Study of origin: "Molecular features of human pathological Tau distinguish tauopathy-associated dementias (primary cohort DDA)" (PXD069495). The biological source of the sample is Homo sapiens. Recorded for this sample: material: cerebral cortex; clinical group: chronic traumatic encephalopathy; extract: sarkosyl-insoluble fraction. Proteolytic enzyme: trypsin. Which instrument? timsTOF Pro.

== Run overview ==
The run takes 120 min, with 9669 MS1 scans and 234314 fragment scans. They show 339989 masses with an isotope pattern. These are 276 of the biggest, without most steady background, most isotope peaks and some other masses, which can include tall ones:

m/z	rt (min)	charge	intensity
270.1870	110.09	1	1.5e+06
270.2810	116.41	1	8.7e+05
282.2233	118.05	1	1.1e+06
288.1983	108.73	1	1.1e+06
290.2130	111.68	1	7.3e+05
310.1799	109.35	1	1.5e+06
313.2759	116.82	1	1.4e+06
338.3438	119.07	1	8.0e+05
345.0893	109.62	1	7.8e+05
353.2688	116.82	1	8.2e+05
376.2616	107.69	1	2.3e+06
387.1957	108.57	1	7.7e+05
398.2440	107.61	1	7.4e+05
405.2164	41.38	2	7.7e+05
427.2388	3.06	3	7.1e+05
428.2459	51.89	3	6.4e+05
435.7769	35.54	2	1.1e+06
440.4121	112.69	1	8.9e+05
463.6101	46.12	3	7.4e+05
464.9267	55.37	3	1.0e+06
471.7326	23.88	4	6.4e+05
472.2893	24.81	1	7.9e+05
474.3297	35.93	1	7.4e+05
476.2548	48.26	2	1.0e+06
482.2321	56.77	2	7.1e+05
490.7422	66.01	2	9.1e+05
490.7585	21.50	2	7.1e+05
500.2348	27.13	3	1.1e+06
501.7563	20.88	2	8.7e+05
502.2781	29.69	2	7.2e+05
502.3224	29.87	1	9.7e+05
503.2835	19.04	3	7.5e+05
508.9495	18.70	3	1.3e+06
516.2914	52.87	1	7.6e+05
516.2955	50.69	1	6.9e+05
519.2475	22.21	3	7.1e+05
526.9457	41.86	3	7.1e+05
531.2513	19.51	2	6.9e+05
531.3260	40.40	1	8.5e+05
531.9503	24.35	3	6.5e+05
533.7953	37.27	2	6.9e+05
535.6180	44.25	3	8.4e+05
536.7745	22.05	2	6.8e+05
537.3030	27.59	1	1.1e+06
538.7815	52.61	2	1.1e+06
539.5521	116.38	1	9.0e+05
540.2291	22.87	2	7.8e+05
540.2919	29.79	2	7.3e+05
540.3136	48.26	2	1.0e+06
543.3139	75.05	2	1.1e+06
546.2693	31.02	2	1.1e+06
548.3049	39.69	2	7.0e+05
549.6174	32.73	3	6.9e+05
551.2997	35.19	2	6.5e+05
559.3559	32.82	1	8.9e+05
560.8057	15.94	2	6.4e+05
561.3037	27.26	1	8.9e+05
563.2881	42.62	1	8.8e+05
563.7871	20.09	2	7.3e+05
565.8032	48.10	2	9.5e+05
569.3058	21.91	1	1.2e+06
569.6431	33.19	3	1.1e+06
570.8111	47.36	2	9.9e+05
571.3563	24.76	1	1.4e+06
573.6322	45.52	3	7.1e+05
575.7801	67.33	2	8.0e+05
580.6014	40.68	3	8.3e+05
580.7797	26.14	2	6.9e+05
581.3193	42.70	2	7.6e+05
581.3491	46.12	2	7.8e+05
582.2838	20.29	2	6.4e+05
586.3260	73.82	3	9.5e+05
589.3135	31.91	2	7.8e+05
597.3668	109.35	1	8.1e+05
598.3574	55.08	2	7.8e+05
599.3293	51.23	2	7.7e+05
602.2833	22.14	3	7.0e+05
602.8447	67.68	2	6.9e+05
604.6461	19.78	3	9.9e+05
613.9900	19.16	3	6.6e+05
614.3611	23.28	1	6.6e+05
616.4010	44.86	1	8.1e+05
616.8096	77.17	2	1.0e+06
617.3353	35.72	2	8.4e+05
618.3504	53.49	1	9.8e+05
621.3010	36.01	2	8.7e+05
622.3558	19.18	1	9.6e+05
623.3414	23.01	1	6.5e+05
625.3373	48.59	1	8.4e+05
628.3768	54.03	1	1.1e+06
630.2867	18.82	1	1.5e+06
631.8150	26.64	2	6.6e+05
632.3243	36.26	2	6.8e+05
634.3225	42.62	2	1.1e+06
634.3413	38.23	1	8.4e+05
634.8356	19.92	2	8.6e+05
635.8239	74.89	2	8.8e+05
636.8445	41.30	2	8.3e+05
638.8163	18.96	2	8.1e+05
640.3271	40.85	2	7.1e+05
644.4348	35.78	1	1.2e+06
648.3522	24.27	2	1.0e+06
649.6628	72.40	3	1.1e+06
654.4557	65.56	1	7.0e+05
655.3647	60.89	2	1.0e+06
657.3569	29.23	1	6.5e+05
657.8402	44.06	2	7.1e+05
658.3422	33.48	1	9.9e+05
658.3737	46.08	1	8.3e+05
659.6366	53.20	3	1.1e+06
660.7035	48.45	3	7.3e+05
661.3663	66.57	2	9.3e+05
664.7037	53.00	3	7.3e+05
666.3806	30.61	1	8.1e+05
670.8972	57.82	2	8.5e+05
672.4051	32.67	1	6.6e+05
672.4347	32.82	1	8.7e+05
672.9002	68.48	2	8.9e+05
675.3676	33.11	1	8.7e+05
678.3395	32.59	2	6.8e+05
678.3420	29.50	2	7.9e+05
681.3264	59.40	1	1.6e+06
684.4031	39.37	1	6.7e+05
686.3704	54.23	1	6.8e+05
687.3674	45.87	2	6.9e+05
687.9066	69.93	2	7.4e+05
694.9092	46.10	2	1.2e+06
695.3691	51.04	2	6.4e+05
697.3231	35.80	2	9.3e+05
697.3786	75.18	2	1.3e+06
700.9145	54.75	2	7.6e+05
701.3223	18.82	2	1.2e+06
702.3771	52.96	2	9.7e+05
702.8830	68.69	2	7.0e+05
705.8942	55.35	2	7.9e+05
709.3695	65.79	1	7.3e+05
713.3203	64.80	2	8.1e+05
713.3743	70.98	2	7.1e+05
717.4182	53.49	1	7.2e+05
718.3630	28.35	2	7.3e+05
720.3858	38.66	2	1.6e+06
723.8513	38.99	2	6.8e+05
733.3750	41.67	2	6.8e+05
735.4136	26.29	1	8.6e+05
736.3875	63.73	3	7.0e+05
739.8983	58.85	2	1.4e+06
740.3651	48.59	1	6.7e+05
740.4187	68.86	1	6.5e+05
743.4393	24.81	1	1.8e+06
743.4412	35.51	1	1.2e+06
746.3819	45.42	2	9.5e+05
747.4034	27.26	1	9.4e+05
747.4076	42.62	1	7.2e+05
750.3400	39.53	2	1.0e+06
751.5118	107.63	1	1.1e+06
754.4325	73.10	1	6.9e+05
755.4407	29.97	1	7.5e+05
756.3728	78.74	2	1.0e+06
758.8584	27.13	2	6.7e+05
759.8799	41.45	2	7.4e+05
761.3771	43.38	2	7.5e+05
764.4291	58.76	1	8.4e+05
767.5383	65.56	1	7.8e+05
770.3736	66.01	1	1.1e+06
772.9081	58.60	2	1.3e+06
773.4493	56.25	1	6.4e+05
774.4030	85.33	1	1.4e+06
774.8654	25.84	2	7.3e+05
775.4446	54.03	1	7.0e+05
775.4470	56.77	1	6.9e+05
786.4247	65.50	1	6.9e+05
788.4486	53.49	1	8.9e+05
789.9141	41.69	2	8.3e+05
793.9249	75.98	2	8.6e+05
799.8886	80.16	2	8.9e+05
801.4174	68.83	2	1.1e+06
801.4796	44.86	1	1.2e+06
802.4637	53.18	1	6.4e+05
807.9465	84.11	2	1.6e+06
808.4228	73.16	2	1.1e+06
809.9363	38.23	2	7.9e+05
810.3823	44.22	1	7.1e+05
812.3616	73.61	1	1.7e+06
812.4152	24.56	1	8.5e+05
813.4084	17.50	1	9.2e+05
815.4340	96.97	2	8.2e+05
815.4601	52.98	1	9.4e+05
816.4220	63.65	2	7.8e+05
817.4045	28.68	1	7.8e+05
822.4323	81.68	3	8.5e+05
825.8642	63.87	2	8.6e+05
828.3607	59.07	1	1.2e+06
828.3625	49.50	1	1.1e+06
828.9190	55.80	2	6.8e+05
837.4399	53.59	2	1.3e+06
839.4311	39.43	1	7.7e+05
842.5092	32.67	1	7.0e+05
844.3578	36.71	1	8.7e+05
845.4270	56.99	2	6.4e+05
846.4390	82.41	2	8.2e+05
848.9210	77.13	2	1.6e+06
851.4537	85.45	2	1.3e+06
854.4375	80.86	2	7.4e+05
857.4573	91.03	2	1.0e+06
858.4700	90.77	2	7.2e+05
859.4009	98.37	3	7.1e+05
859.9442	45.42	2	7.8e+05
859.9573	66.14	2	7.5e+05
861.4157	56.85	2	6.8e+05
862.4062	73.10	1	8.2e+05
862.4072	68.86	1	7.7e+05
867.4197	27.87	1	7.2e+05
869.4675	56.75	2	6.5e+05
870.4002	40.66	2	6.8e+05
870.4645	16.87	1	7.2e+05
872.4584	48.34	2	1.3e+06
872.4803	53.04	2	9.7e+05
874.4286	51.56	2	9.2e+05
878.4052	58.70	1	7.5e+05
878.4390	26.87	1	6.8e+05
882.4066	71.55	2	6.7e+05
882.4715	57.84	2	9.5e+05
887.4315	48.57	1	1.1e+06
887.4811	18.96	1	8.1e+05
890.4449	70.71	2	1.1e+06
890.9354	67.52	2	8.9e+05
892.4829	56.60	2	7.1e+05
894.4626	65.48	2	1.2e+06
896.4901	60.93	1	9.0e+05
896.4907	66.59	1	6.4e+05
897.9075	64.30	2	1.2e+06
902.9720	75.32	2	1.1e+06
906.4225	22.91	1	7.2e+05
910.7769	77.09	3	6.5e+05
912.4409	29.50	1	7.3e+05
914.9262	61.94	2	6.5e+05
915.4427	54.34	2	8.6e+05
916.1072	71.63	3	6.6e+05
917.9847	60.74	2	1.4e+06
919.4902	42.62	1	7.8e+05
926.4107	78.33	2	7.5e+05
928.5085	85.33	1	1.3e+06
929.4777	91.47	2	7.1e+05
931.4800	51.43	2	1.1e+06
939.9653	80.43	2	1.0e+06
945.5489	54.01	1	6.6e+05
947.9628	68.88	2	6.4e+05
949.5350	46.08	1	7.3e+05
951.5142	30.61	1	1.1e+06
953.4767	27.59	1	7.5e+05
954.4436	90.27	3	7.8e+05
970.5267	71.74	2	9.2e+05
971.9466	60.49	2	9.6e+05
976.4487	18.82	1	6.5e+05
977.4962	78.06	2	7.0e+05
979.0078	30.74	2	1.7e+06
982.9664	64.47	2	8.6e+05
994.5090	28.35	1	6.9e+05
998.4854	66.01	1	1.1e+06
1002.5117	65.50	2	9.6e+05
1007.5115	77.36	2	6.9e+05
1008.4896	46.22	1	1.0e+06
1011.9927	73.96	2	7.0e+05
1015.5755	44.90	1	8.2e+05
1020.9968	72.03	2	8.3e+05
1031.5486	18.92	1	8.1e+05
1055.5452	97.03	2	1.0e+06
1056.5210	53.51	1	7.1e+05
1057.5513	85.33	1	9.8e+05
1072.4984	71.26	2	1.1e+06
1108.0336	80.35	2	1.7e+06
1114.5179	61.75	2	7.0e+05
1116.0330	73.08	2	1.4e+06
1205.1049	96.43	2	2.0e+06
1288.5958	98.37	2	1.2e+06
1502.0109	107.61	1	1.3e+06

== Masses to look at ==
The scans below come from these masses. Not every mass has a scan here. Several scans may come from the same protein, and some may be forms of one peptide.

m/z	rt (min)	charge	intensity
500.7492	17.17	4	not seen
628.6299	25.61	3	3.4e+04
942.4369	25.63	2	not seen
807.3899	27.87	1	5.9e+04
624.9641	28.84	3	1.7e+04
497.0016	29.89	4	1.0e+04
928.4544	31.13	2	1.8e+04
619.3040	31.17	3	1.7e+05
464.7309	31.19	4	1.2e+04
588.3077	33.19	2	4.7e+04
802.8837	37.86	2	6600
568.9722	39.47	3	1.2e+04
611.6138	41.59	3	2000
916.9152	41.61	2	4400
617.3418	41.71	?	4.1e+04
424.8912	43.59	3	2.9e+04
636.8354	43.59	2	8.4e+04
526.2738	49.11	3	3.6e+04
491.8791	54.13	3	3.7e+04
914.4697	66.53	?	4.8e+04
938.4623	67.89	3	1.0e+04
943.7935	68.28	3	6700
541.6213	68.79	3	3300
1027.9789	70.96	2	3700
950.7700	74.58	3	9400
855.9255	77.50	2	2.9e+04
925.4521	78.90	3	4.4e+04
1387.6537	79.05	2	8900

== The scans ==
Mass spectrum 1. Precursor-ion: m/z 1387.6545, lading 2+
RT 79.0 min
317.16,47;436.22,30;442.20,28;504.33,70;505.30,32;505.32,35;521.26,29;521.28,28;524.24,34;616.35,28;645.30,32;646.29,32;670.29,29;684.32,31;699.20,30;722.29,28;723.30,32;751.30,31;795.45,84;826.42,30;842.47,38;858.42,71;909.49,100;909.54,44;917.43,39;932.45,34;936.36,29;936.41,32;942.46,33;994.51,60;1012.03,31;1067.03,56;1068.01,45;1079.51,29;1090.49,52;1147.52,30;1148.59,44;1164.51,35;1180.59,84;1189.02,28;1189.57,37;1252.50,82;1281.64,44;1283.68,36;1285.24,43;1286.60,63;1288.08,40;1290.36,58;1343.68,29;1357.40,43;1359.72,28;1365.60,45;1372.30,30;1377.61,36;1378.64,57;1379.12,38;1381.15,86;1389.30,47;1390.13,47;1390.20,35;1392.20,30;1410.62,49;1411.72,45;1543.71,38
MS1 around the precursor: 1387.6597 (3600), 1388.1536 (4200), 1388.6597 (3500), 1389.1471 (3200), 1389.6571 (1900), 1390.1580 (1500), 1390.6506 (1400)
Annotation:
909.49 → y8
795.45 → y7
1252.50 → b11
858.42 → b8
504.33 → y4
1286.60 → y23^2
1378.64 → precursor-H2O^2
1365.60 → b12
1281.64 → y12
1379.12 → precursor-NH3^2
Potential peptides: {"TTPTGWTLDQC(triox)IQTGVDNPGHPFIK": "35%", "something else": "65%"}
Protein: Creatine kinase U-type, mitochondrial (CKMT1A, P12532), if the peptide is right

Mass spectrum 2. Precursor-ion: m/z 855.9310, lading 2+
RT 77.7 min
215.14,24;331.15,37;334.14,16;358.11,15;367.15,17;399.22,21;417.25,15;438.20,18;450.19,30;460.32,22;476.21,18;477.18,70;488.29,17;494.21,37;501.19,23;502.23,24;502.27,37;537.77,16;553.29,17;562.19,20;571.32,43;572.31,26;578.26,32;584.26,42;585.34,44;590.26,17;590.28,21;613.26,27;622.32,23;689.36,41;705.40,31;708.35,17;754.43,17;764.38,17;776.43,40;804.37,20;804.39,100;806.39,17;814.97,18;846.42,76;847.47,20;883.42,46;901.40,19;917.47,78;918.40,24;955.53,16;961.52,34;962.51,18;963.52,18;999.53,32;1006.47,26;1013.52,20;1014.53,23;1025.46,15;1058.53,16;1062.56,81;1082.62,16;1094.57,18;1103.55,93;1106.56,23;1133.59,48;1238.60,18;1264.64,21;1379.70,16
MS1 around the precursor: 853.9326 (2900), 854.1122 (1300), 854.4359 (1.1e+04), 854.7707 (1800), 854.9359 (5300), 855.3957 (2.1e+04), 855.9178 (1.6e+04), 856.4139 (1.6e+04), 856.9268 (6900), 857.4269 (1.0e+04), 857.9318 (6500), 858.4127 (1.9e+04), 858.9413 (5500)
Annotation:
1062.56 → y10
1133.59 → y11
776.43 → y7
961.52 → y9
578.26 → b5
705.40 → y6
1006.47 → b10
918.40 → b9-NH3
460.32 → y4
1264.64 → y12
847.47 → y8
Potential peptides: {"LAFDMATNAAC(pam)ASLLK": "99%"}
Protein: Osteoclast-stimulating factor 1 (OSTF1, Q92882)

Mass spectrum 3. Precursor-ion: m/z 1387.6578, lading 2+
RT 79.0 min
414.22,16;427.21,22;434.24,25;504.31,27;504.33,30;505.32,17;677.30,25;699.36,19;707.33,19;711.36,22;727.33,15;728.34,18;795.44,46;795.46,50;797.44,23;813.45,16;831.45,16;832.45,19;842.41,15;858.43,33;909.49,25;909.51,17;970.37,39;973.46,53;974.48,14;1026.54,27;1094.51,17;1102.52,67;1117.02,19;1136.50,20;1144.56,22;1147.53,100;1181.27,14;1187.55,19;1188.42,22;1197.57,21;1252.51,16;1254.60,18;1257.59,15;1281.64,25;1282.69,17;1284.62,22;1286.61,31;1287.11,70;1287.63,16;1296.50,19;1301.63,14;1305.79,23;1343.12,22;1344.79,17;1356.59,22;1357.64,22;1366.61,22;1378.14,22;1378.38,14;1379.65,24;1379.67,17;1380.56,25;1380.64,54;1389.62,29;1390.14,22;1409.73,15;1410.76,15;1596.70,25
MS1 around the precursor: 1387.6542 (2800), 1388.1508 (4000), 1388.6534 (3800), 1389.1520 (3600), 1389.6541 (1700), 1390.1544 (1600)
Annotation:
1287.11 → y23^2+i
973.46 → b9
795.44 → y7
858.43 → b8
1286.61 → y23^2
504.33 → y4
909.49 → y8
1281.64 → y12
1187.55 → y21^2
1252.51 → b11
727.33 → b7-H2O
1409.73 → y13
Potential peptides: {"TTPTGWTLDQC(triox)IQTGVDNPGHPFIK": "40%", "something else": "60%"}
Protein: Creatine kinase U-type, mitochondrial (CKMT1A, P12532), if the peptide is right

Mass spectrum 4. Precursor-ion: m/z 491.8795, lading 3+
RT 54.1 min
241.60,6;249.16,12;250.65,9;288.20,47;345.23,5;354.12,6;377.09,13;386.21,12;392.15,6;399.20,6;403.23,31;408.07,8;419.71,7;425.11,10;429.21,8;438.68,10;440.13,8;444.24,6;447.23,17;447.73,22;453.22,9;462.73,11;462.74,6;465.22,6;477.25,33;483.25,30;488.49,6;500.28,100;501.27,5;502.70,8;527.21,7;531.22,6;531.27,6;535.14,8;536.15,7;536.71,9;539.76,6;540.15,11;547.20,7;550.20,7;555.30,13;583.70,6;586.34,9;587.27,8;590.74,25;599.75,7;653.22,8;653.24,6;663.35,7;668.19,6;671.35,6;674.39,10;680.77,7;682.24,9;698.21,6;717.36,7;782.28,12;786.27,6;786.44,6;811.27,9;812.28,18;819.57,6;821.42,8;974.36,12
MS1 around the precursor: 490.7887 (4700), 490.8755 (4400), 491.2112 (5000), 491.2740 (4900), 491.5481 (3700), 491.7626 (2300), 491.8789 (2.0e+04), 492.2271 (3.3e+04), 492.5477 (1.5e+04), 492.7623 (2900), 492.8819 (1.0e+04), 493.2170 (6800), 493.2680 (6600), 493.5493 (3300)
Annotation:
500.28 → y4
288.20 → y2
403.23 → y3
249.16 → a2
386.21 → y3-NH3
250.65 → y4^2
535.14 → internal PPSAE(fe)
663.35 → y5
680.77 → y11^2
Potential peptides: {"LYPPSAEYPDLR, carrying an iron(III) ion in place of three protons (+52.911 Da) at an undetermined site": "40%", "something else": "60%"}
Protein: Creatine kinase U-type, mitochondrial (CKMT1A, P12532), if the peptide is right

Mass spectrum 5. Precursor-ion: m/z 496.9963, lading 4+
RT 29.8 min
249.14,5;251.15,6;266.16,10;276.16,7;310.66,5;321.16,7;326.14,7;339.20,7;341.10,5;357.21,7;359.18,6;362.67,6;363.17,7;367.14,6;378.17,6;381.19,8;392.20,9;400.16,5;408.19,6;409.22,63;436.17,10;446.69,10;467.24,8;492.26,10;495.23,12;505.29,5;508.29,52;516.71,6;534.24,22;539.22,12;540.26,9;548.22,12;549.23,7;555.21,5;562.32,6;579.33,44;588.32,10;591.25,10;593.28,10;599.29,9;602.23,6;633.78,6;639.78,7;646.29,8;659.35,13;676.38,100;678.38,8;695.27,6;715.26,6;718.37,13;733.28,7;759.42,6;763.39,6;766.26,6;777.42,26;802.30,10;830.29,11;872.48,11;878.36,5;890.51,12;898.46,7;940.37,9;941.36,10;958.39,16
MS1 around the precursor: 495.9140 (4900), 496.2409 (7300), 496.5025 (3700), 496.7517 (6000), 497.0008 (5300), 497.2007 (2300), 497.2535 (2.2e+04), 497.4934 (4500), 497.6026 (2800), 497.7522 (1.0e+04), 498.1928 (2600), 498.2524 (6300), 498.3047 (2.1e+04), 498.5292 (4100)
Annotation:
676.38 → y6
409.22 → y3
508.29 → y4
579.33 → y5
777.42 → y7
958.39 → b8
659.35 → y6-NH3
548.22 → b9^2
890.51 → y8
539.22 → b9-H2O^2
495.23 → b4
941.36 → b8-NH3
266.16 → b2
940.37 → b8-H2O
392.20 → y3-NH3
646.29 → b11-H2O^2
381.19 → b3
326.14 → b5-H2O^2
251.15 → internal HL
249.14 → b2-NH3
505.29 → y9-H2O^2
Potential peptides: {"KHN(deam)NC(pam)MASHLTPAVYAR": "75%", "KHNN(deam)C(pam)MASHLTPAVYAR": "20%"}
The peaks do not settle the modification site.
Protein: Creatine kinase U-type, mitochondrial (CKMT1A, P12532)

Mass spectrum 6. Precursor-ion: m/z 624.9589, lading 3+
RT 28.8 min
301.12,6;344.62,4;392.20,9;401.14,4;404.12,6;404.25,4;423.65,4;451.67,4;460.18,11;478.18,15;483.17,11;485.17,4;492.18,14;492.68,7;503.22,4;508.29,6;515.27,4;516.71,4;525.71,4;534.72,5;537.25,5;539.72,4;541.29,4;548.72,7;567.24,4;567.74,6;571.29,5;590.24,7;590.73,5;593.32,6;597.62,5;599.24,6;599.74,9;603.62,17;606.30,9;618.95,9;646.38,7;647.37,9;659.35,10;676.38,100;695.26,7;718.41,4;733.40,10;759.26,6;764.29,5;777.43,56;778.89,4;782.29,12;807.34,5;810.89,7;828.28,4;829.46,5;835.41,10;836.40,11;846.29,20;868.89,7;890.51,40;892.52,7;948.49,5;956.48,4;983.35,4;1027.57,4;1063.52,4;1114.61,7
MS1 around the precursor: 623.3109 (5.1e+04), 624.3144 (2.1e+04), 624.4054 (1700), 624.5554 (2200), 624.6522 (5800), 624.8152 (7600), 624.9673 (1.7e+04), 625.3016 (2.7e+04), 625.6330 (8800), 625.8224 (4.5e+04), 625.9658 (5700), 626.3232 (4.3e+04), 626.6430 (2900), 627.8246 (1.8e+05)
Annotation:
676.38 → y6
777.43 → y7
890.51 → y8
846.29 → b7
603.62 → precursor-CH4SO^3
492.18 → b8^2
782.29 → b7-CH4SO
483.17 → b8-H2O^2
659.35 → y6-NH3
618.95 → precursor-H2O^3
392.20 → y3-NH3
810.89 → y14^2
548.72 → b9^2
695.26 → b6-CH4SO
590.24 → b10-H2O^2
1114.61 → y10
593.32 → y11^2
599.24 → b10^2
508.29 → y4
404.12 → internal N(deam)NC(pam)
759.26 → b6
590.73 → b10-NH3^2
828.28 → b7-H2O
344.62 → b5^2
983.35 → b8
423.65 → b7^2
539.72 → b9-H2O^2
1027.57 → y9
Potential peptides: {"HN(deam)NC(pam)M(ox)ASHLTPAVYAR": "95%"}
Protein: Creatine kinase U-type, mitochondrial (CKMT1A, P12532)

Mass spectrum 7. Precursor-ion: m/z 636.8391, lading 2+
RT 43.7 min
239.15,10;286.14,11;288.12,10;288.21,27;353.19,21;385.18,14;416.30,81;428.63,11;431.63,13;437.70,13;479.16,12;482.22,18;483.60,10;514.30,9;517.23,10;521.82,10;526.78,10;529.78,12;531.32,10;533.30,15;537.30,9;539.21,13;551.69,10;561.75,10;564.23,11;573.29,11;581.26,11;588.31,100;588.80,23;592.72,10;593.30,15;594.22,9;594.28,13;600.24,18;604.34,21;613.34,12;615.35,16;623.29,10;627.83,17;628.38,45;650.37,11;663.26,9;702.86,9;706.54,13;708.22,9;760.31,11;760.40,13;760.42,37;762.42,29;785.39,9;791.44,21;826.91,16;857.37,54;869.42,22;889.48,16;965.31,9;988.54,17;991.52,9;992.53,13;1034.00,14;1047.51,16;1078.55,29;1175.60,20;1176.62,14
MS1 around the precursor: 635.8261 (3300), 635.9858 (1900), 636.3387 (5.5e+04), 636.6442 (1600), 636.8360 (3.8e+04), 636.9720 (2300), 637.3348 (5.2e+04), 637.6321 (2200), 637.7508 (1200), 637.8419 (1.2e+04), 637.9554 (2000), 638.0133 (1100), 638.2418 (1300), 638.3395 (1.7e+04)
Annotation:
588.31 → y10^2
416.30 → y3
857.37 → b8
628.38 → y5
1078.55 → y9
353.19 → b4
791.44 → y6
1175.60 → y10
482.22 → b5
627.83 → precursor-H2O^2
288.12 → internal SAE
531.32 → y4
514.30 → y4-NH3
991.52 → y8
Potential peptides: {"PPSAEYPDLRK": "99%"}
Protein: Creatine kinase U-type, mitochondrial (CKMT1A, P12532)

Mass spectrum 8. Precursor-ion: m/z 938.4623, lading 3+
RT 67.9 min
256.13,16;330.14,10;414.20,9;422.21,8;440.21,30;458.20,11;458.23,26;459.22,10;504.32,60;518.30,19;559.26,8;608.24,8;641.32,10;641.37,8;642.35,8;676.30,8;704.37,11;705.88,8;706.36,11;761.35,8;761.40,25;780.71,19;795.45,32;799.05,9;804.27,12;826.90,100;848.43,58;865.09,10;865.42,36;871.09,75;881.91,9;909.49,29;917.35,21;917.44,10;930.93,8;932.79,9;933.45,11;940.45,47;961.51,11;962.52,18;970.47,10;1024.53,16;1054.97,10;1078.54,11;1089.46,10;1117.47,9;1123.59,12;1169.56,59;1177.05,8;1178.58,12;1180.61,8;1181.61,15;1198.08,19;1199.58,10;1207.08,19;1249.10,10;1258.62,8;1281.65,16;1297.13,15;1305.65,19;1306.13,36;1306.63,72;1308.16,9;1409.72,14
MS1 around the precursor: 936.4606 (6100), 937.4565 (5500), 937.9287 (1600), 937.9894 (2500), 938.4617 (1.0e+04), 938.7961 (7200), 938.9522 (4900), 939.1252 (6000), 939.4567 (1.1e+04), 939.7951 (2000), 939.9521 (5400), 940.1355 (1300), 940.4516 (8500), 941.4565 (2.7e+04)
Annotation:
871.09 → y23^3
1306.63 → y23^2+i
504.32 → y4
1169.56 → y20-H2O^2
1306.13 → y23^2
795.45 → y7
440.21 → b5-H2O
909.49 → y8
458.23 → b5
1207.08 → y21^2
1198.08 → y21-H2O^2
256.13 → internal PTG
1024.53 → y9
1281.65 → y12
1297.13 → y23-H2O^2
1409.72 → y13
1178.58 → y20^2
1123.59 → y10
458.20 → internal PTGW(ox)
970.47 → y17^2
1249.10 → y22-NH3^2
932.79 → precursor-NH3^3
1180.61 → y11
761.35 → b7
559.26 → internal PTGW(ox)T
641.37 → y5
Potential peptides: {"TTPTGW(ox)TLDQC(pam)IQTGVDNPGHPFIK": "75%", "something else": "25%"}
Protein: Creatine kinase U-type, mitochondrial (CKMT1A, P12532), if the peptide is right

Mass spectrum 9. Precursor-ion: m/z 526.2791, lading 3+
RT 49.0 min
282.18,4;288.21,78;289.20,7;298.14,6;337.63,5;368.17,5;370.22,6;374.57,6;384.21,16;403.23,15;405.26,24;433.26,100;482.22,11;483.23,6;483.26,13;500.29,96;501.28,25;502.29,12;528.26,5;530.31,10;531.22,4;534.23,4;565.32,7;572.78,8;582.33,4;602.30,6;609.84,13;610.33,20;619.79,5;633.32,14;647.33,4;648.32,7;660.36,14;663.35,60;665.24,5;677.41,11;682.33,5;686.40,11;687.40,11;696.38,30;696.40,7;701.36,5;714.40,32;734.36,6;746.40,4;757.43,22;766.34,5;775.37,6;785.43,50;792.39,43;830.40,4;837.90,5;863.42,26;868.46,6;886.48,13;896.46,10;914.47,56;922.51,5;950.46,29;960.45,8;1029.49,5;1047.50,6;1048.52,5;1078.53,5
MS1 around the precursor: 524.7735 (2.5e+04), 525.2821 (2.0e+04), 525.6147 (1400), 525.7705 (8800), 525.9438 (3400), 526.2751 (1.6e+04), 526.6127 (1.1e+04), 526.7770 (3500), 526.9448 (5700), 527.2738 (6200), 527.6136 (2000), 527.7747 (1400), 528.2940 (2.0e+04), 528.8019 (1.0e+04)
Annotation:
433.26 → b3
500.29 → y4
288.21 → y2
663.35 → y5
914.47 → b8
785.43 → b7
792.39 → y6
714.40 → b6
696.38 → b6-H2O
950.46 → y8
863.42 → y7
405.26 → a3
757.43 → a7
610.33 → b5-NH3
384.21 → b7-H2O^2
403.23 → y3
886.48 → a8
483.26 → y4-NH3
482.22 → internal PPSAE
686.40 → a6
896.46 → b8-H2O
530.31 → b4
572.78 → y10^2
1047.50 → y9
775.37 → y6-NH3
1029.49 → y9-H2O
Potential peptides: {"RLYPPSAEYPDLR": "99%"}
Protein: Creatine kinase U-type, mitochondrial (CKMT1A, P12532)
Probably mixed in: KVAGMDVELTVEER, 3+, precursor 525.94. Ions: b6 602.30, y5 633.32, b7 701.36, b8 830.40

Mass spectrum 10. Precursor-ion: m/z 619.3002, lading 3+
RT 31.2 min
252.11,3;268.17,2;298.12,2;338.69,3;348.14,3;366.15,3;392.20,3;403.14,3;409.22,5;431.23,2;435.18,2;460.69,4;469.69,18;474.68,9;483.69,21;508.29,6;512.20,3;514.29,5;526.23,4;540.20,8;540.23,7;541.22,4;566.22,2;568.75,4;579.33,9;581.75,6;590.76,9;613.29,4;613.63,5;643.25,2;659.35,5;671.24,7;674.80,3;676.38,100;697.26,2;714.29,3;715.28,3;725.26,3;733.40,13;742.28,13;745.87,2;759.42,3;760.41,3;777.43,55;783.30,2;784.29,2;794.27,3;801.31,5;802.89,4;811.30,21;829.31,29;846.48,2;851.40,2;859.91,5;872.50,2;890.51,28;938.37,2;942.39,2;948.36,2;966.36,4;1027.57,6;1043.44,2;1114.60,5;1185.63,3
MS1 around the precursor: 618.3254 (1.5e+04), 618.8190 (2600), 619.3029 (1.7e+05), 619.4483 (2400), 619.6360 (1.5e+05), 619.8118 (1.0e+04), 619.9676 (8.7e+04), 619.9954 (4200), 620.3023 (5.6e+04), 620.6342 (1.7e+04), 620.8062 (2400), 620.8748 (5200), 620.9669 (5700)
Against scan 6, the neutral mass is about 16.98 Da lighter. The peaks in common include that scan's y4, y6, y7, y8, y9 and y10. Shifted by that mass, divided by the ion's charge: scan 6's b6 to 742.28, b7 to 829.31, b8 to 966.36, b8^2 to 483.69, b9^2 to 540.23.
Annotation:
676.38 → y6
777.43 → y7
829.31 → b7
890.51 → y8
483.69 → b8^2
811.30 → b7-H2O
742.28 → b6
579.33 → y5
590.76 → b10^2
474.68 → b8-H2O^2
540.20 → b4
540.23 → b9^2
671.24 → b5
508.29 → y4
581.75 → b10-H2O^2
1027.57 → y9
1114.60 → y10
801.31 → a7
859.91 → y15^2
659.35 → y6-NH3
613.63 → precursor-NH3^3
514.29 → y9^2
409.22 → y3
966.36 → b8
802.89 → y14^2
613.29 → precursor-H2O^3
714.29 → a6
1185.63 → y11
366.15 → b3
392.20 → y3-NH3
759.42 → y7-H2O
252.11 → b2
725.26 → b6-NH3
674.80 → b12^2
760.41 → y7-NH3
403.14 → internal NNC(pam)
512.20 → a4
338.69 → y6^2
348.14 → b3-H2O
872.50 → y8-H2O
938.37 → a8
948.36 → b8-H2O
268.17 → internal PAV
643.25 → a5
851.40 → y15-NH3^2
745.87 → y13^2
Potential peptides: {"HNNC(pam)MASHLTPAVYAR": "99%"}
Protein: Creatine kinase U-type, mitochondrial (CKMT1A, P12532)

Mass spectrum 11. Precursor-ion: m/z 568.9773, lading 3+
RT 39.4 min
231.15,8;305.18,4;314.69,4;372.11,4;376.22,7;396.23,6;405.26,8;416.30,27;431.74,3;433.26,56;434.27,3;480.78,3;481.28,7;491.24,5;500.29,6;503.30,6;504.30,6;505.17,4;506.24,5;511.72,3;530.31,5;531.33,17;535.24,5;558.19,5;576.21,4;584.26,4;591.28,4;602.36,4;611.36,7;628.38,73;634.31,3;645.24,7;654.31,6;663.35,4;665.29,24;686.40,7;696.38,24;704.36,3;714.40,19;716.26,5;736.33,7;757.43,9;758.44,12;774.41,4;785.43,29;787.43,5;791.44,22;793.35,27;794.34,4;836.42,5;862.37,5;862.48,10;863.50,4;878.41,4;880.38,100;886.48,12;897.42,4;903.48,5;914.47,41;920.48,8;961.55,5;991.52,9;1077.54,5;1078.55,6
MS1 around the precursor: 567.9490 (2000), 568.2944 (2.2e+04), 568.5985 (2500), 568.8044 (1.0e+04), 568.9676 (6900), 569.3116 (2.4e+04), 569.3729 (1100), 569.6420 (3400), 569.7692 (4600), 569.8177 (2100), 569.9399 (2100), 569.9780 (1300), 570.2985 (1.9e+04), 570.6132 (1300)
Relative to scan 9, this peptide measures about 128.09 Da heavier. The peaks in common include scan 9's b3, b4, b6, b7 and b8. Moved by the same mass: that scan's y2 to 416.30 (y3 here), y3 to 531.33 (y4 here), y4 to 628.38 (y5 here), y5 to 791.44 (y6 here), y6 to 920.48 (y7 here).
Annotation:
628.38 → y5
433.26 → b3
914.47 → b8
785.43 → b7
416.30 → y3
696.38 → b6-H2O
791.44 → y6
714.40 → b6
531.33 → y4
886.48 → a8
757.43 → a7
991.52 → y8
405.26 → a3
920.48 → y7
611.36 → y5-NH3
686.40 → a6
1078.55 → y9
1077.54 → b9
530.31 → b4
314.69 → y5^2
305.18 → b5-H2O^2
774.41 → y6-NH3
Potential peptides: {"RLYPPSAEYPDLRK": "99%"}
Protein: Creatine kinase U-type, mitochondrial (CKMT1A, P12532)

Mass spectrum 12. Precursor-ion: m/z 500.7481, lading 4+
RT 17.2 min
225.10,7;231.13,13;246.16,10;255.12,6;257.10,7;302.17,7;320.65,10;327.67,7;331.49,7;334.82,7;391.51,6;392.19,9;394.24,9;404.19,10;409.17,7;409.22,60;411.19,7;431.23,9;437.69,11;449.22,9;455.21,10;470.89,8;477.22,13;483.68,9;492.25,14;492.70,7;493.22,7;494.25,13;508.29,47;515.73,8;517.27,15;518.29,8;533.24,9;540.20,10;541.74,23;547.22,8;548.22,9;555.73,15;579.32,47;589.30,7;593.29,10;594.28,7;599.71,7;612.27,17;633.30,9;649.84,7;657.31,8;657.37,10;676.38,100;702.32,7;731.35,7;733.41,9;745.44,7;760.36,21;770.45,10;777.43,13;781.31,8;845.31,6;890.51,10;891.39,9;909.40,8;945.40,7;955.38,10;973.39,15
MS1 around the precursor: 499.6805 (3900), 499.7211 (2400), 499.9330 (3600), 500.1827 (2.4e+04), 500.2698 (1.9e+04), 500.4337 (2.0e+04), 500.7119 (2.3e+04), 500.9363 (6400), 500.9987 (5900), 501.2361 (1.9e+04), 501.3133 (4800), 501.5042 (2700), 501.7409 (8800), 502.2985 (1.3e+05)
Against scan 6, this peptide measures about 127.11 Da heavier. Shared peaks include scan 6's y4, y6, y7 and y8. Moved by the same mass, divided by the ion's charge: that scan's b7 to 973.39 (b8 here), b8^2 to 555.73 (b9^2 here), b9^2 to 612.27 (b10^2 here).
Annotation:
676.38 → y6
409.22 → y3
508.29 → y4
579.32 → y5
612.27 → b10^2
555.73 → b9^2
973.39 → b8
477.22 → b4-NH3
777.43 → y7
494.25 → b4
540.20 → internal HNNC(pam)
246.16 → y2
955.38 → b8-H2O
890.51 → y8
392.19 → y3-NH3
431.23 → internal PAVY
909.40 → b8-CH4SO
547.22 → b9-NH3^2
225.10 → internal SH
945.40 → a8
702.32 → b12-H2O^2
Potential peptides: {"KHNNC(pam)M(ox)ASHLTPAVYAR": "99%"}
Protein: Creatine kinase U-type, mitochondrial (CKMT1A, P12532)

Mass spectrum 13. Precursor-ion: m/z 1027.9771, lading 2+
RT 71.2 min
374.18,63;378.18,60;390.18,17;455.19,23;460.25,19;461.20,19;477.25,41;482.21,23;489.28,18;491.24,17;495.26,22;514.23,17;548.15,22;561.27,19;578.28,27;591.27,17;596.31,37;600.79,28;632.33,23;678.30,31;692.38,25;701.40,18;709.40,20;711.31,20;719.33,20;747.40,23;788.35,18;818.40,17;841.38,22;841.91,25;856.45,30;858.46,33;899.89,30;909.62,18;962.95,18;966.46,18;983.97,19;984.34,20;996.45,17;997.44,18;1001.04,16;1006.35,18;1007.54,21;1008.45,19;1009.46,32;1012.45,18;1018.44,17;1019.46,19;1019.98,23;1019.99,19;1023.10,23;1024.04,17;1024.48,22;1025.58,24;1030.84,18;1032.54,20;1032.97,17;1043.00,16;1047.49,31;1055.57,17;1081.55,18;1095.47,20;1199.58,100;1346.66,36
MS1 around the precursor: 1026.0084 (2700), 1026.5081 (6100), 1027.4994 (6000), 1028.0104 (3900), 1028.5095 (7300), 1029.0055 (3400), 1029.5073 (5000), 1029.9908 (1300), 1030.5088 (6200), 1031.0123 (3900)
Annotation:
374.18 → b3
1047.49 → b9
841.38 → y15^2
1019.46 → precursor-NH3^2
1008.45 → y9
Potential peptides: {"MELLGC(pam)ELSGC(pam)SEPLGM(ox)K": "60%", "something else": "40%"}
Protein: EGF-like repeat and discoidin I-like domain-containing protein 3 (EDIL3, O43854), if the peptide is right

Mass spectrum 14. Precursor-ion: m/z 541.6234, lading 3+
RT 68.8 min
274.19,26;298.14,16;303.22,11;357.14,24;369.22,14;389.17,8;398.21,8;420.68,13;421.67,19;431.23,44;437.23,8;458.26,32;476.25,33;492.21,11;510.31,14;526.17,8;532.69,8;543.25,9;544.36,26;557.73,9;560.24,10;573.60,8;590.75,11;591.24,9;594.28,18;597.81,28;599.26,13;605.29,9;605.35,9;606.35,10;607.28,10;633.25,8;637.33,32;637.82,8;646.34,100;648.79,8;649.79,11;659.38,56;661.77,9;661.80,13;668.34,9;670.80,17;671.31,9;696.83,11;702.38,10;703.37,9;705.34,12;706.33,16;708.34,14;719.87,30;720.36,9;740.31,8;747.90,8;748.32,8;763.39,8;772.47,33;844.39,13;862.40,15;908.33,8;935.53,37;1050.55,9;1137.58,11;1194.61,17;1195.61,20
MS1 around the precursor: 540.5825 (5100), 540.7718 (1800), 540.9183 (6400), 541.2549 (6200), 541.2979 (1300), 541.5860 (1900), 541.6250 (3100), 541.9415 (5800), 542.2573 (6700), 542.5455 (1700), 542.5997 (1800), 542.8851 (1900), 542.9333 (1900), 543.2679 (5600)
Annotation:
646.34 → y11^2
659.38 → y5
935.53 → y7
772.47 → y6
637.33 → y11-H2O^2
719.87 → y12^2
597.81 → y10^2
544.36 → y4
357.14 → internal PGSD
1195.61 → y10+i
1194.61 → y10
1137.58 → y9
1050.55 → y8
637.82 → y11-NH3^2
Potential peptides: {"ALFPGSDYIDQLKR": "99%"}
Protein: Mitogen-activated protein kinase 11 (MAPK11, Q15759)

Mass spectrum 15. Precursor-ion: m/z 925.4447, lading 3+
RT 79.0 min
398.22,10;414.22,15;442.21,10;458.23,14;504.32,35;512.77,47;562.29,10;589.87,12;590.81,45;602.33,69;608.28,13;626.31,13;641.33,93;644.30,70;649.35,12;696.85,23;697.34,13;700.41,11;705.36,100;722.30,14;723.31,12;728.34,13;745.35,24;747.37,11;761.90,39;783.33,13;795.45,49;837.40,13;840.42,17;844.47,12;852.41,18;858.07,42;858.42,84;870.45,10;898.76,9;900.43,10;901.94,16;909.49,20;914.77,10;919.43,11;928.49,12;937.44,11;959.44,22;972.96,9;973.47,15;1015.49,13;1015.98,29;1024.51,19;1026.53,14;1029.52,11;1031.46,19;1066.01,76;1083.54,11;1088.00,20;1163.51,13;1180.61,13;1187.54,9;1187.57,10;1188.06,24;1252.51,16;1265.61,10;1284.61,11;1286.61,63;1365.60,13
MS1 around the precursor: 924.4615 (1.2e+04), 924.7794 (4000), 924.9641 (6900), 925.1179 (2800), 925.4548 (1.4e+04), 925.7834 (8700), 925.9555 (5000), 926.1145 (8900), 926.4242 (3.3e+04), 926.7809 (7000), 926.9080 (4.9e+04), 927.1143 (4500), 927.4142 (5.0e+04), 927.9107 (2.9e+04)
Annotation:
705.36 → y13^2
641.33 → y12^2
1066.01 → y19^2
644.30 → b6
1286.61 → y23^2
795.45 → y7
512.77 → y9^2
590.81 → y11^2
858.07 → y23^3
761.90 → y14^2
504.32 → y4
1015.98 → y18^2+i
745.35 → b7
696.85 → y13-NH3^2
909.49 → y8
1024.51 → y9
840.42 → b8-H2O
1252.51 → b11
973.47 → b9
458.23 → b5
1015.49 → y18^2
1365.60 → b12
1180.61 → y11
837.40 → y15^2
919.43 → precursor-H2O^3
398.22 → y7^2
442.21 → internal PTGW
1187.57 → y21^2
562.29 → y10^2
Potential peptides: {"TTPTGWTLDQC(triox)IQTGVDNPGHPFIK": "90%"}
Protein: Creatine kinase U-type, mitochondrial (CKMT1A, P12532)

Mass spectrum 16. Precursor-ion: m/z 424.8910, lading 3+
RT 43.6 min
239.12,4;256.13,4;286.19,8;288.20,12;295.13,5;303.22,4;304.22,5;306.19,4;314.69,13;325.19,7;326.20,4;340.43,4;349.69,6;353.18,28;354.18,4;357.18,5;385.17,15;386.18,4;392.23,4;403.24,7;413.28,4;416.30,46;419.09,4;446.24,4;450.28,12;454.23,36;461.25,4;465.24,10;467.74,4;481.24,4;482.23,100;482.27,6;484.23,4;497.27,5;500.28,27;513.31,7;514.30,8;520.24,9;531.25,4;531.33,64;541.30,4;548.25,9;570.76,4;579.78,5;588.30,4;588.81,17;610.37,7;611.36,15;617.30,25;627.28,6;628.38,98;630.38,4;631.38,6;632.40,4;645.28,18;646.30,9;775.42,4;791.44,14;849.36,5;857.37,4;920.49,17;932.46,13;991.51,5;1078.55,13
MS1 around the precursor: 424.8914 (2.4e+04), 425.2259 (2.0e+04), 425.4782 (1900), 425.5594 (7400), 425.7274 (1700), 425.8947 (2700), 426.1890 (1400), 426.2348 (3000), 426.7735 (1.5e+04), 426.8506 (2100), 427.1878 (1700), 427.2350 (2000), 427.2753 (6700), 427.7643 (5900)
The same neutral mass as scan 7, in a different charge state and at about the same time. Recurring here: scan 7's b8, y3, y4, y5, y6, y8, y9 and y10^2.
Annotation:
482.23 → b5
628.38 → y5
531.33 → y4
416.30 → y3
454.23 → a5
353.18 → b4
617.30 → a6
645.28 → b6
920.49 → y7
385.17 → internal PSAE
611.36 → y5-NH3
791.44 → y6
314.69 → y5^2
1078.55 → y9
286.19 → y2-NH3
514.30 → y4-NH3
610.37 → y5-H2O
325.19 → a4
513.31 → y4-H2O
482.27 → internal PDLR
627.28 → b6-H2O
991.51 → y8
256.13 → internal PSA
857.37 → b8
588.30 → y10^2
Potential peptides: {"PPSAEYPDLRK": "99%"}
Protein: Creatine kinase U-type, mitochondrial (CKMT1A, P12532)

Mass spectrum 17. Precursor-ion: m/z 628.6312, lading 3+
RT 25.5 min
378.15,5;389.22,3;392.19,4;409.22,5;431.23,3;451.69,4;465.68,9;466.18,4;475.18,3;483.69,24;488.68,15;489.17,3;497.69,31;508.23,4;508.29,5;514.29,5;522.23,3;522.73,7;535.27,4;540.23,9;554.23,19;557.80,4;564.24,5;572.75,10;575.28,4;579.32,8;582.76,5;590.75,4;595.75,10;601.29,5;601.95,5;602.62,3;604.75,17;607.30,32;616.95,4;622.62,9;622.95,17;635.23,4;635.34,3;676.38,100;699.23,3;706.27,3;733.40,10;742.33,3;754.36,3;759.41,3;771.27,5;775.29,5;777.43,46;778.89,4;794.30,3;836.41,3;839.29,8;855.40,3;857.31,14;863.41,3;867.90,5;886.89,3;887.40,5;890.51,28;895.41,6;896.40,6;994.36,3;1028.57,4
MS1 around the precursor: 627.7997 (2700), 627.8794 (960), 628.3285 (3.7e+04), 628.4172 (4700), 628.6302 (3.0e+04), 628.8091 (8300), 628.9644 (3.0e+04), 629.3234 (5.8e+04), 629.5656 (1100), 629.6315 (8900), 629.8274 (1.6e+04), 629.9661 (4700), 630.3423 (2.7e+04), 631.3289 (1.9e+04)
Compared with scan 10, this peptide measures about 27.99 Da heavier. Shared peaks include scan 10's y3, y4, y5, y6, y7, y8 and y9^2. Shifted by that mass, divided by the ion's charge: scan 10's b5 to 699.23, b7 to 857.31, b8 to 994.36, b8^2 to 497.69, b9^2 to 554.23.
Annotation:
676.38 → y6
777.43 → y7
497.69 → b8^2
890.51 → y8
554.23 → b9^2
622.95 → precursor-NH3^3
604.75 → b10^2
488.68 → b8-H2O^2
857.31 → b7
595.75 → b10-H2O^2
622.62 → precursor-H2O^3
839.29 → b7-H2O
579.32 → y5
409.22 → y3
514.29 → y9^2
508.29 → y4
392.19 → y3-NH3
557.80 → y10^2
699.23 → b5
389.22 → y7^2
489.17 → b8-NH3^2
431.23 → internal PAVY
759.41 → y7-H2O
994.36 → b8
Potential peptides: {"(fo)-HNNC(pam)MASHLTPAVYAR": "70%", "something else": "30%"}
Protein: Creatine kinase U-type, mitochondrial (CKMT1A, P12532), if the peptide is right

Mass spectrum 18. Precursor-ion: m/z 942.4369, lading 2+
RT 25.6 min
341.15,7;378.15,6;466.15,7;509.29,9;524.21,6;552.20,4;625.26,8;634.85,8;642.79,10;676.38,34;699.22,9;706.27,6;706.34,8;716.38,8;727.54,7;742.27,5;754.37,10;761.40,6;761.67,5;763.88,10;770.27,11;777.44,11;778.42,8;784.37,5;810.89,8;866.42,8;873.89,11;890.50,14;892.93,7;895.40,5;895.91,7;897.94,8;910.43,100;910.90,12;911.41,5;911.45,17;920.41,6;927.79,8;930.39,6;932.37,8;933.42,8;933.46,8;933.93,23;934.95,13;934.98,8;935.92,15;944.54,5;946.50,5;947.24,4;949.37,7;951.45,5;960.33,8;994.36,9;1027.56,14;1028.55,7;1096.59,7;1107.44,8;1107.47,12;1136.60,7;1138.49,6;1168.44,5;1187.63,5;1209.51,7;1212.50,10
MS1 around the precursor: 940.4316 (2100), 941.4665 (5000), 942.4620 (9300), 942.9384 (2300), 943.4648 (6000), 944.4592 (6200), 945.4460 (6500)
Annotation: none
Potential peptides: unidentified

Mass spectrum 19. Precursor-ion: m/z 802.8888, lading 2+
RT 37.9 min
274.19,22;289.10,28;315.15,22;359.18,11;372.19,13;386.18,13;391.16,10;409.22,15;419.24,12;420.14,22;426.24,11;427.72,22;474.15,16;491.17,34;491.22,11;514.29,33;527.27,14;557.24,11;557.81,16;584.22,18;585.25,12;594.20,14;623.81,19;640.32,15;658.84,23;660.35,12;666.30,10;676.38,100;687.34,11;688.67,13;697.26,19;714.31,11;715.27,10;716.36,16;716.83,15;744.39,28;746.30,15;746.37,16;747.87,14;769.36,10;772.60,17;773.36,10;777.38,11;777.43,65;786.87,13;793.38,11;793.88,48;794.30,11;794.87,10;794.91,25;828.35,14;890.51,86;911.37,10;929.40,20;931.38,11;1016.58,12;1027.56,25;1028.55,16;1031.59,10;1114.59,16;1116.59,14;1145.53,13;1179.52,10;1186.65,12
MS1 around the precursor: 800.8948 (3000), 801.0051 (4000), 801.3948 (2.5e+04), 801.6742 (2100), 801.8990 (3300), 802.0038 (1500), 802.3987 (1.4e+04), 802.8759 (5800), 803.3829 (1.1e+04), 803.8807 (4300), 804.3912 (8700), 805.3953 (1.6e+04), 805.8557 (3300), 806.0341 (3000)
Against scan 10, the neutral mass is about 251.12 Da lighter. The peaks in common include that scan's y3, y6, y7, y8, y9, y9^2 and y10.
Annotation:
676.38 → y6
890.51 → y8
777.43 → y7
793.88 → precursor-H2O^2
491.17 → b4
514.29 → y9^2
289.10 → b2
1027.56 → y9
658.84 → y12^2
420.14 → b3
929.40 → b8
697.26 → b6-H2O
474.15 → b4-NH3
557.81 → y10^2
1114.59 → y10
409.22 → y3
828.35 → b7
715.27 → b6
911.37 → b8-H2O
1179.52 → b11-NH3
Potential peptides: {"NC(pam)MASHLTPAVYAR": "99%"}
Protein: Creatine kinase U-type, mitochondrial (CKMT1A, P12532)

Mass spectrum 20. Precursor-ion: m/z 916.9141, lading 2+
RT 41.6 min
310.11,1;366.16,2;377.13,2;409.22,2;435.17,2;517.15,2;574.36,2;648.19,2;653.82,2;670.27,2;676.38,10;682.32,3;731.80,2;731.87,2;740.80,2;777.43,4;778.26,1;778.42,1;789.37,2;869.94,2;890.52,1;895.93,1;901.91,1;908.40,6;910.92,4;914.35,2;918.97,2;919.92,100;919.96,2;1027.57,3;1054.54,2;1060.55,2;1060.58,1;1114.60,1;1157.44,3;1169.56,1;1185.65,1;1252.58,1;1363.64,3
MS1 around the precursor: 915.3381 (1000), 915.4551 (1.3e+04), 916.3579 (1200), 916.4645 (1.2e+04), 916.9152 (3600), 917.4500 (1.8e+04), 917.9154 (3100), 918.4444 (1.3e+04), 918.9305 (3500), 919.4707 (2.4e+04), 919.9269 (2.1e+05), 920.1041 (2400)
Against scan 10, the neutral mass is about 23.07 Da lighter. The peaks in common include that scan's b3, y3, y6, y7, y8, y9, y10 and y11. Moved by the same mass: that scan's b5 to 648.19.
Annotation:
676.38 → y6
908.40 → precursor-NH3^2
777.43 → y7
1027.57 → y9
1157.44 → b10
517.15 → b4
648.19 → b5
366.16 → b3
409.22 → y3
1185.65 → y11
890.52 → y8
1114.60 → y10
Potential peptides: {"HNNC(triox)MASHLTPAVYAR": "90%"}
Protein: Creatine kinase U-type, mitochondrial (CKMT1A, P12532)

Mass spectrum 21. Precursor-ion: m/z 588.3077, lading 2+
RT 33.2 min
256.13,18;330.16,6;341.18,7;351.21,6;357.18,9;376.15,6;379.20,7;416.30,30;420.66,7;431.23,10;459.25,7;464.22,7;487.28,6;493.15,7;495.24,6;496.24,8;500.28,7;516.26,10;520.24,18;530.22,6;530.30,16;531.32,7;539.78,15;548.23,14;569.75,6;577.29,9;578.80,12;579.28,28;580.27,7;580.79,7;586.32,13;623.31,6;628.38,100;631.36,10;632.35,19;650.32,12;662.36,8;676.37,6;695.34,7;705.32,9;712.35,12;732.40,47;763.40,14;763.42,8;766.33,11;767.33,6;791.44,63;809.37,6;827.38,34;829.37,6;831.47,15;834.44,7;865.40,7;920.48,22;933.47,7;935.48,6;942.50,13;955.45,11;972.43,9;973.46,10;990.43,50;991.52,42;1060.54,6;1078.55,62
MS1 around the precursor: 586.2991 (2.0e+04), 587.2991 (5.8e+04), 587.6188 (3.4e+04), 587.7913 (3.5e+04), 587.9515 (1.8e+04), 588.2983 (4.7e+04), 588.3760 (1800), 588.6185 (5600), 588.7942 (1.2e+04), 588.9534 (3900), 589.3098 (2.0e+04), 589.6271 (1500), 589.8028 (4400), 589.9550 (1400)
Against scan 16, the neutral mass is about 97.05 Da lighter. Recurring here: scan 16's y3, y4, y5, y6, y7, y8 and y9. Shifted by that mass, divided by the ion's charge: scan 16's b4 to 256.13 (b3 here), b6 to 548.23 (b5 here), y10^2 to 539.78 (y9^2 here).
Annotation:
628.38 → y5
791.44 → y6
1078.55 → y9
991.52 → y8
416.30 → y3
920.48 → y7
520.24 → a5
256.13 → b3
539.78 → y9^2
548.23 → b5
531.32 → y4
530.22 → b5-H2O
1060.54 → y9-H2O
376.15 → internal YPD
Potential peptides: {"PSAEYPDLRK": "99%"}
Protein: Creatine kinase U-type, mitochondrial (CKMT1A, P12532)

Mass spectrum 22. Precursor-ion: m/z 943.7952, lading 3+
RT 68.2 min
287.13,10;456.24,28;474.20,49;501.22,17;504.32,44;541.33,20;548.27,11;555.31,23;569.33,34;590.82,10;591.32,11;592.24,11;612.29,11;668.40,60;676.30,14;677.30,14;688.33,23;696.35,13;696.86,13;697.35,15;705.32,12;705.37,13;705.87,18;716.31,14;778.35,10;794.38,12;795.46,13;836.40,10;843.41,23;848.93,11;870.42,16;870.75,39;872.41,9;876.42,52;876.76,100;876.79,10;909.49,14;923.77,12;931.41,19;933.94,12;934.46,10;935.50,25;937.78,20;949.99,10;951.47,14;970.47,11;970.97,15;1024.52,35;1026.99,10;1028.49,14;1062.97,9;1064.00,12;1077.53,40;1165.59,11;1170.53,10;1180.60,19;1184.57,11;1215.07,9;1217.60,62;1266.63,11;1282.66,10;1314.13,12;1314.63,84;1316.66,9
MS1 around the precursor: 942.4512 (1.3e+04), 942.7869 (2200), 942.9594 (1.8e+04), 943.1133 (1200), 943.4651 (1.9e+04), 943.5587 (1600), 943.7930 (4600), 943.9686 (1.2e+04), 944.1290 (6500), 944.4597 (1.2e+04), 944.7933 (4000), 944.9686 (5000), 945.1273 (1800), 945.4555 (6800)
Against scan 15, this peptide measures about 55.05 Da heavier. The peaks in common include that scan's y4, y7, y8, y9, y11, y11^2 and y13^2. Moved by the same mass, divided by the ion's charge: scan 15's y21^2 to 1215.07, y23^2 to 1314.13, y23^3 to 876.42.
Annotation:
876.76 → y23^3+i
876.42 → y23^3
474.20 → internal PTGW(diox)
504.32 → y4
1077.53 → y19^2
1024.52 → y9
688.33 → internal PTGW(diox)TL
937.78 → precursor-H2O^3
1180.60 → y11
705.87 → y13^2+i
970.97 → y17^2+i
676.30 → b6
909.49 → y8
696.35 → y13-H2O^2
696.86 → y13-NH3^2
705.37 → y13^2
795.46 → y7
1314.13 → y23^2
591.32 → y11^2+i
848.93 → y15^2
970.47 → y17^2
590.82 → y11^2
1026.99 → y18^2
1215.07 → y21^2
872.41 → b8-H2O
Potential peptides: {"TTPTGW(diox)TLDQC(pam)IQTGVDNPGHPFIK": "85%", "something else": "15%"}
Protein: Creatine kinase U-type, mitochondrial (CKMT1A, P12532)

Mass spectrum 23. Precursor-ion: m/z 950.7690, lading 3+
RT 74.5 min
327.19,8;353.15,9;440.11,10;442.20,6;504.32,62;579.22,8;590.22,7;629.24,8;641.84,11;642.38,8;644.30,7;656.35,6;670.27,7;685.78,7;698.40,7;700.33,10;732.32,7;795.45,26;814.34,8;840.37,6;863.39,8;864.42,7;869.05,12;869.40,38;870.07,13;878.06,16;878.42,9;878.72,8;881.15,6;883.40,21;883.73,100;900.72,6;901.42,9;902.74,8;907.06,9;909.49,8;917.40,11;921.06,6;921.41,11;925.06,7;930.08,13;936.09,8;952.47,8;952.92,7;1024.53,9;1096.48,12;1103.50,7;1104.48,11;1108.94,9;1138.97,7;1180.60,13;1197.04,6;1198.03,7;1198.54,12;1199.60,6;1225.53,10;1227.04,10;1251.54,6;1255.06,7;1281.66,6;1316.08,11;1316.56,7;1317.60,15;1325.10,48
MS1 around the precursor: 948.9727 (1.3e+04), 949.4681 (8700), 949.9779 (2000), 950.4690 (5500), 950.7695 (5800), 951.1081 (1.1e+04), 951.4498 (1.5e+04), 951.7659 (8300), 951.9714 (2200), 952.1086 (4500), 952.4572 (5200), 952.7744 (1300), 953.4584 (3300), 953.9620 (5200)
Annotation:
504.32 → y4
795.45 → y7
883.40 → y23^3
1180.60 → y11
1316.08 → y23-NH3^2
1225.53 → y21^2
1024.53 → y9
909.49 → y8
698.40 → y6
644.30 → b6
1281.66 → y12
1197.04 → y20^2
Potential peptides: {"TTPTGWTLDQC(pam)IQTGVDNPGHPFIK and an iron(III) ion in place of three protons (+52.911 Da), position not fixed by the fragments": "40%", "something else": "60%"}
Protein: Creatine kinase U-type, mitochondrial (CKMT1A, P12532), if the peptide is right

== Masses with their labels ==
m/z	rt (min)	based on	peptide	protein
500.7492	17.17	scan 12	KHNNC(pam)M(ox)ASHLTPAVYAR	CKMT1A
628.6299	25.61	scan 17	(fo)-HNNC(pam)MASHLTPAVYAR (uncertain)	CKMT1A, if the peptide is right
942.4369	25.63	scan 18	unlabelled	-
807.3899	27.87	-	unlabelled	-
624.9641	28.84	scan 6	HN(deam)NC(pam)M(ox)ASHLTPAVYAR	CKMT1A
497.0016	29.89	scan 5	KHN(deam)NC(pam)MASHLTPAVYAR (site uncertain)	CKMT1A
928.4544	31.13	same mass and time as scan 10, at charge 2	HNNC(pam)MASHLTPAVYAR	CKMT1A
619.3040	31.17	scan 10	HNNC(pam)MASHLTPAVYAR	CKMT1A
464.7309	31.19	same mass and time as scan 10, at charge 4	HNNC(pam)MASHLTPAVYAR	CKMT1A
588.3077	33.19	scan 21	PSAEYPDLRK	CKMT1A
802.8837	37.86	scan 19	NC(pam)MASHLTPAVYAR	CKMT1A
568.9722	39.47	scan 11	RLYPPSAEYPDLRK	CKMT1A
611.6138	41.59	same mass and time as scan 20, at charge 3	HNNC(triox)MASHLTPAVYAR	CKMT1A
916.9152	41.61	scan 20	HNNC(triox)MASHLTPAVYAR	CKMT1A
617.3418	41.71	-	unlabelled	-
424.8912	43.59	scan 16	PPSAEYPDLRK	CKMT1A
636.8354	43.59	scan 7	PPSAEYPDLRK	CKMT1A
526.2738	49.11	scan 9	RLYPPSAEYPDLR	CKMT1A
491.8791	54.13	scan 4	LYPPSAEYPDLR, carrying an iron(III) ion in place of three protons (+52.911 Da) at an undetermined site (only a guess)	CKMT1A, if the peptide is right
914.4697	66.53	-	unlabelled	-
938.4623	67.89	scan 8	TTPTGW(ox)TLDQC(pam)IQTGVDNPGHPFIK (uncertain)	CKMT1A, if the peptide is right
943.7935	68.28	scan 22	TTPTGW(diox)TLDQC(pam)IQTGVDNPGHPFIK	CKMT1A
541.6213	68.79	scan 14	ALFPGSDYIDQLKR	MAPK11
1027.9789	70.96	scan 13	MELLGC(pam)ELSGC(pam)SEPLGM(ox)K (uncertain)	EDIL3, if the peptide is right
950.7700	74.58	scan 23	TTPTGWTLDQC(pam)IQTGVDNPGHPFIK, carrying an iron(III) ion in place of three protons (+52.911 Da) at an undetermined site (only a guess)	CKMT1A, if the peptide is right
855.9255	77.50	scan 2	LAFDMATNAAC(pam)ASLLK	OSTF1
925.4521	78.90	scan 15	TTPTGWTLDQC(triox)IQTGVDNPGHPFIK	CKMT1A
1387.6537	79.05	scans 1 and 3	TTPTGWTLDQC(triox)IQTGVDNPGHPFIK (only a guess)	CKMT1A, if the peptide is right

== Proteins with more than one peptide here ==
- Scans 5, 6, 7, 9, 10, 11, 12, 15, 16, 19, 20, 21 and 22: 8 peptides of Creatine kinase U-type, mitochondrial (CKMT1A, P12532). These scans cover residues 45-74 and 79-103 of its 417 residues. Scans 1, 3, 4, 8, 17 and 23 may belong here too.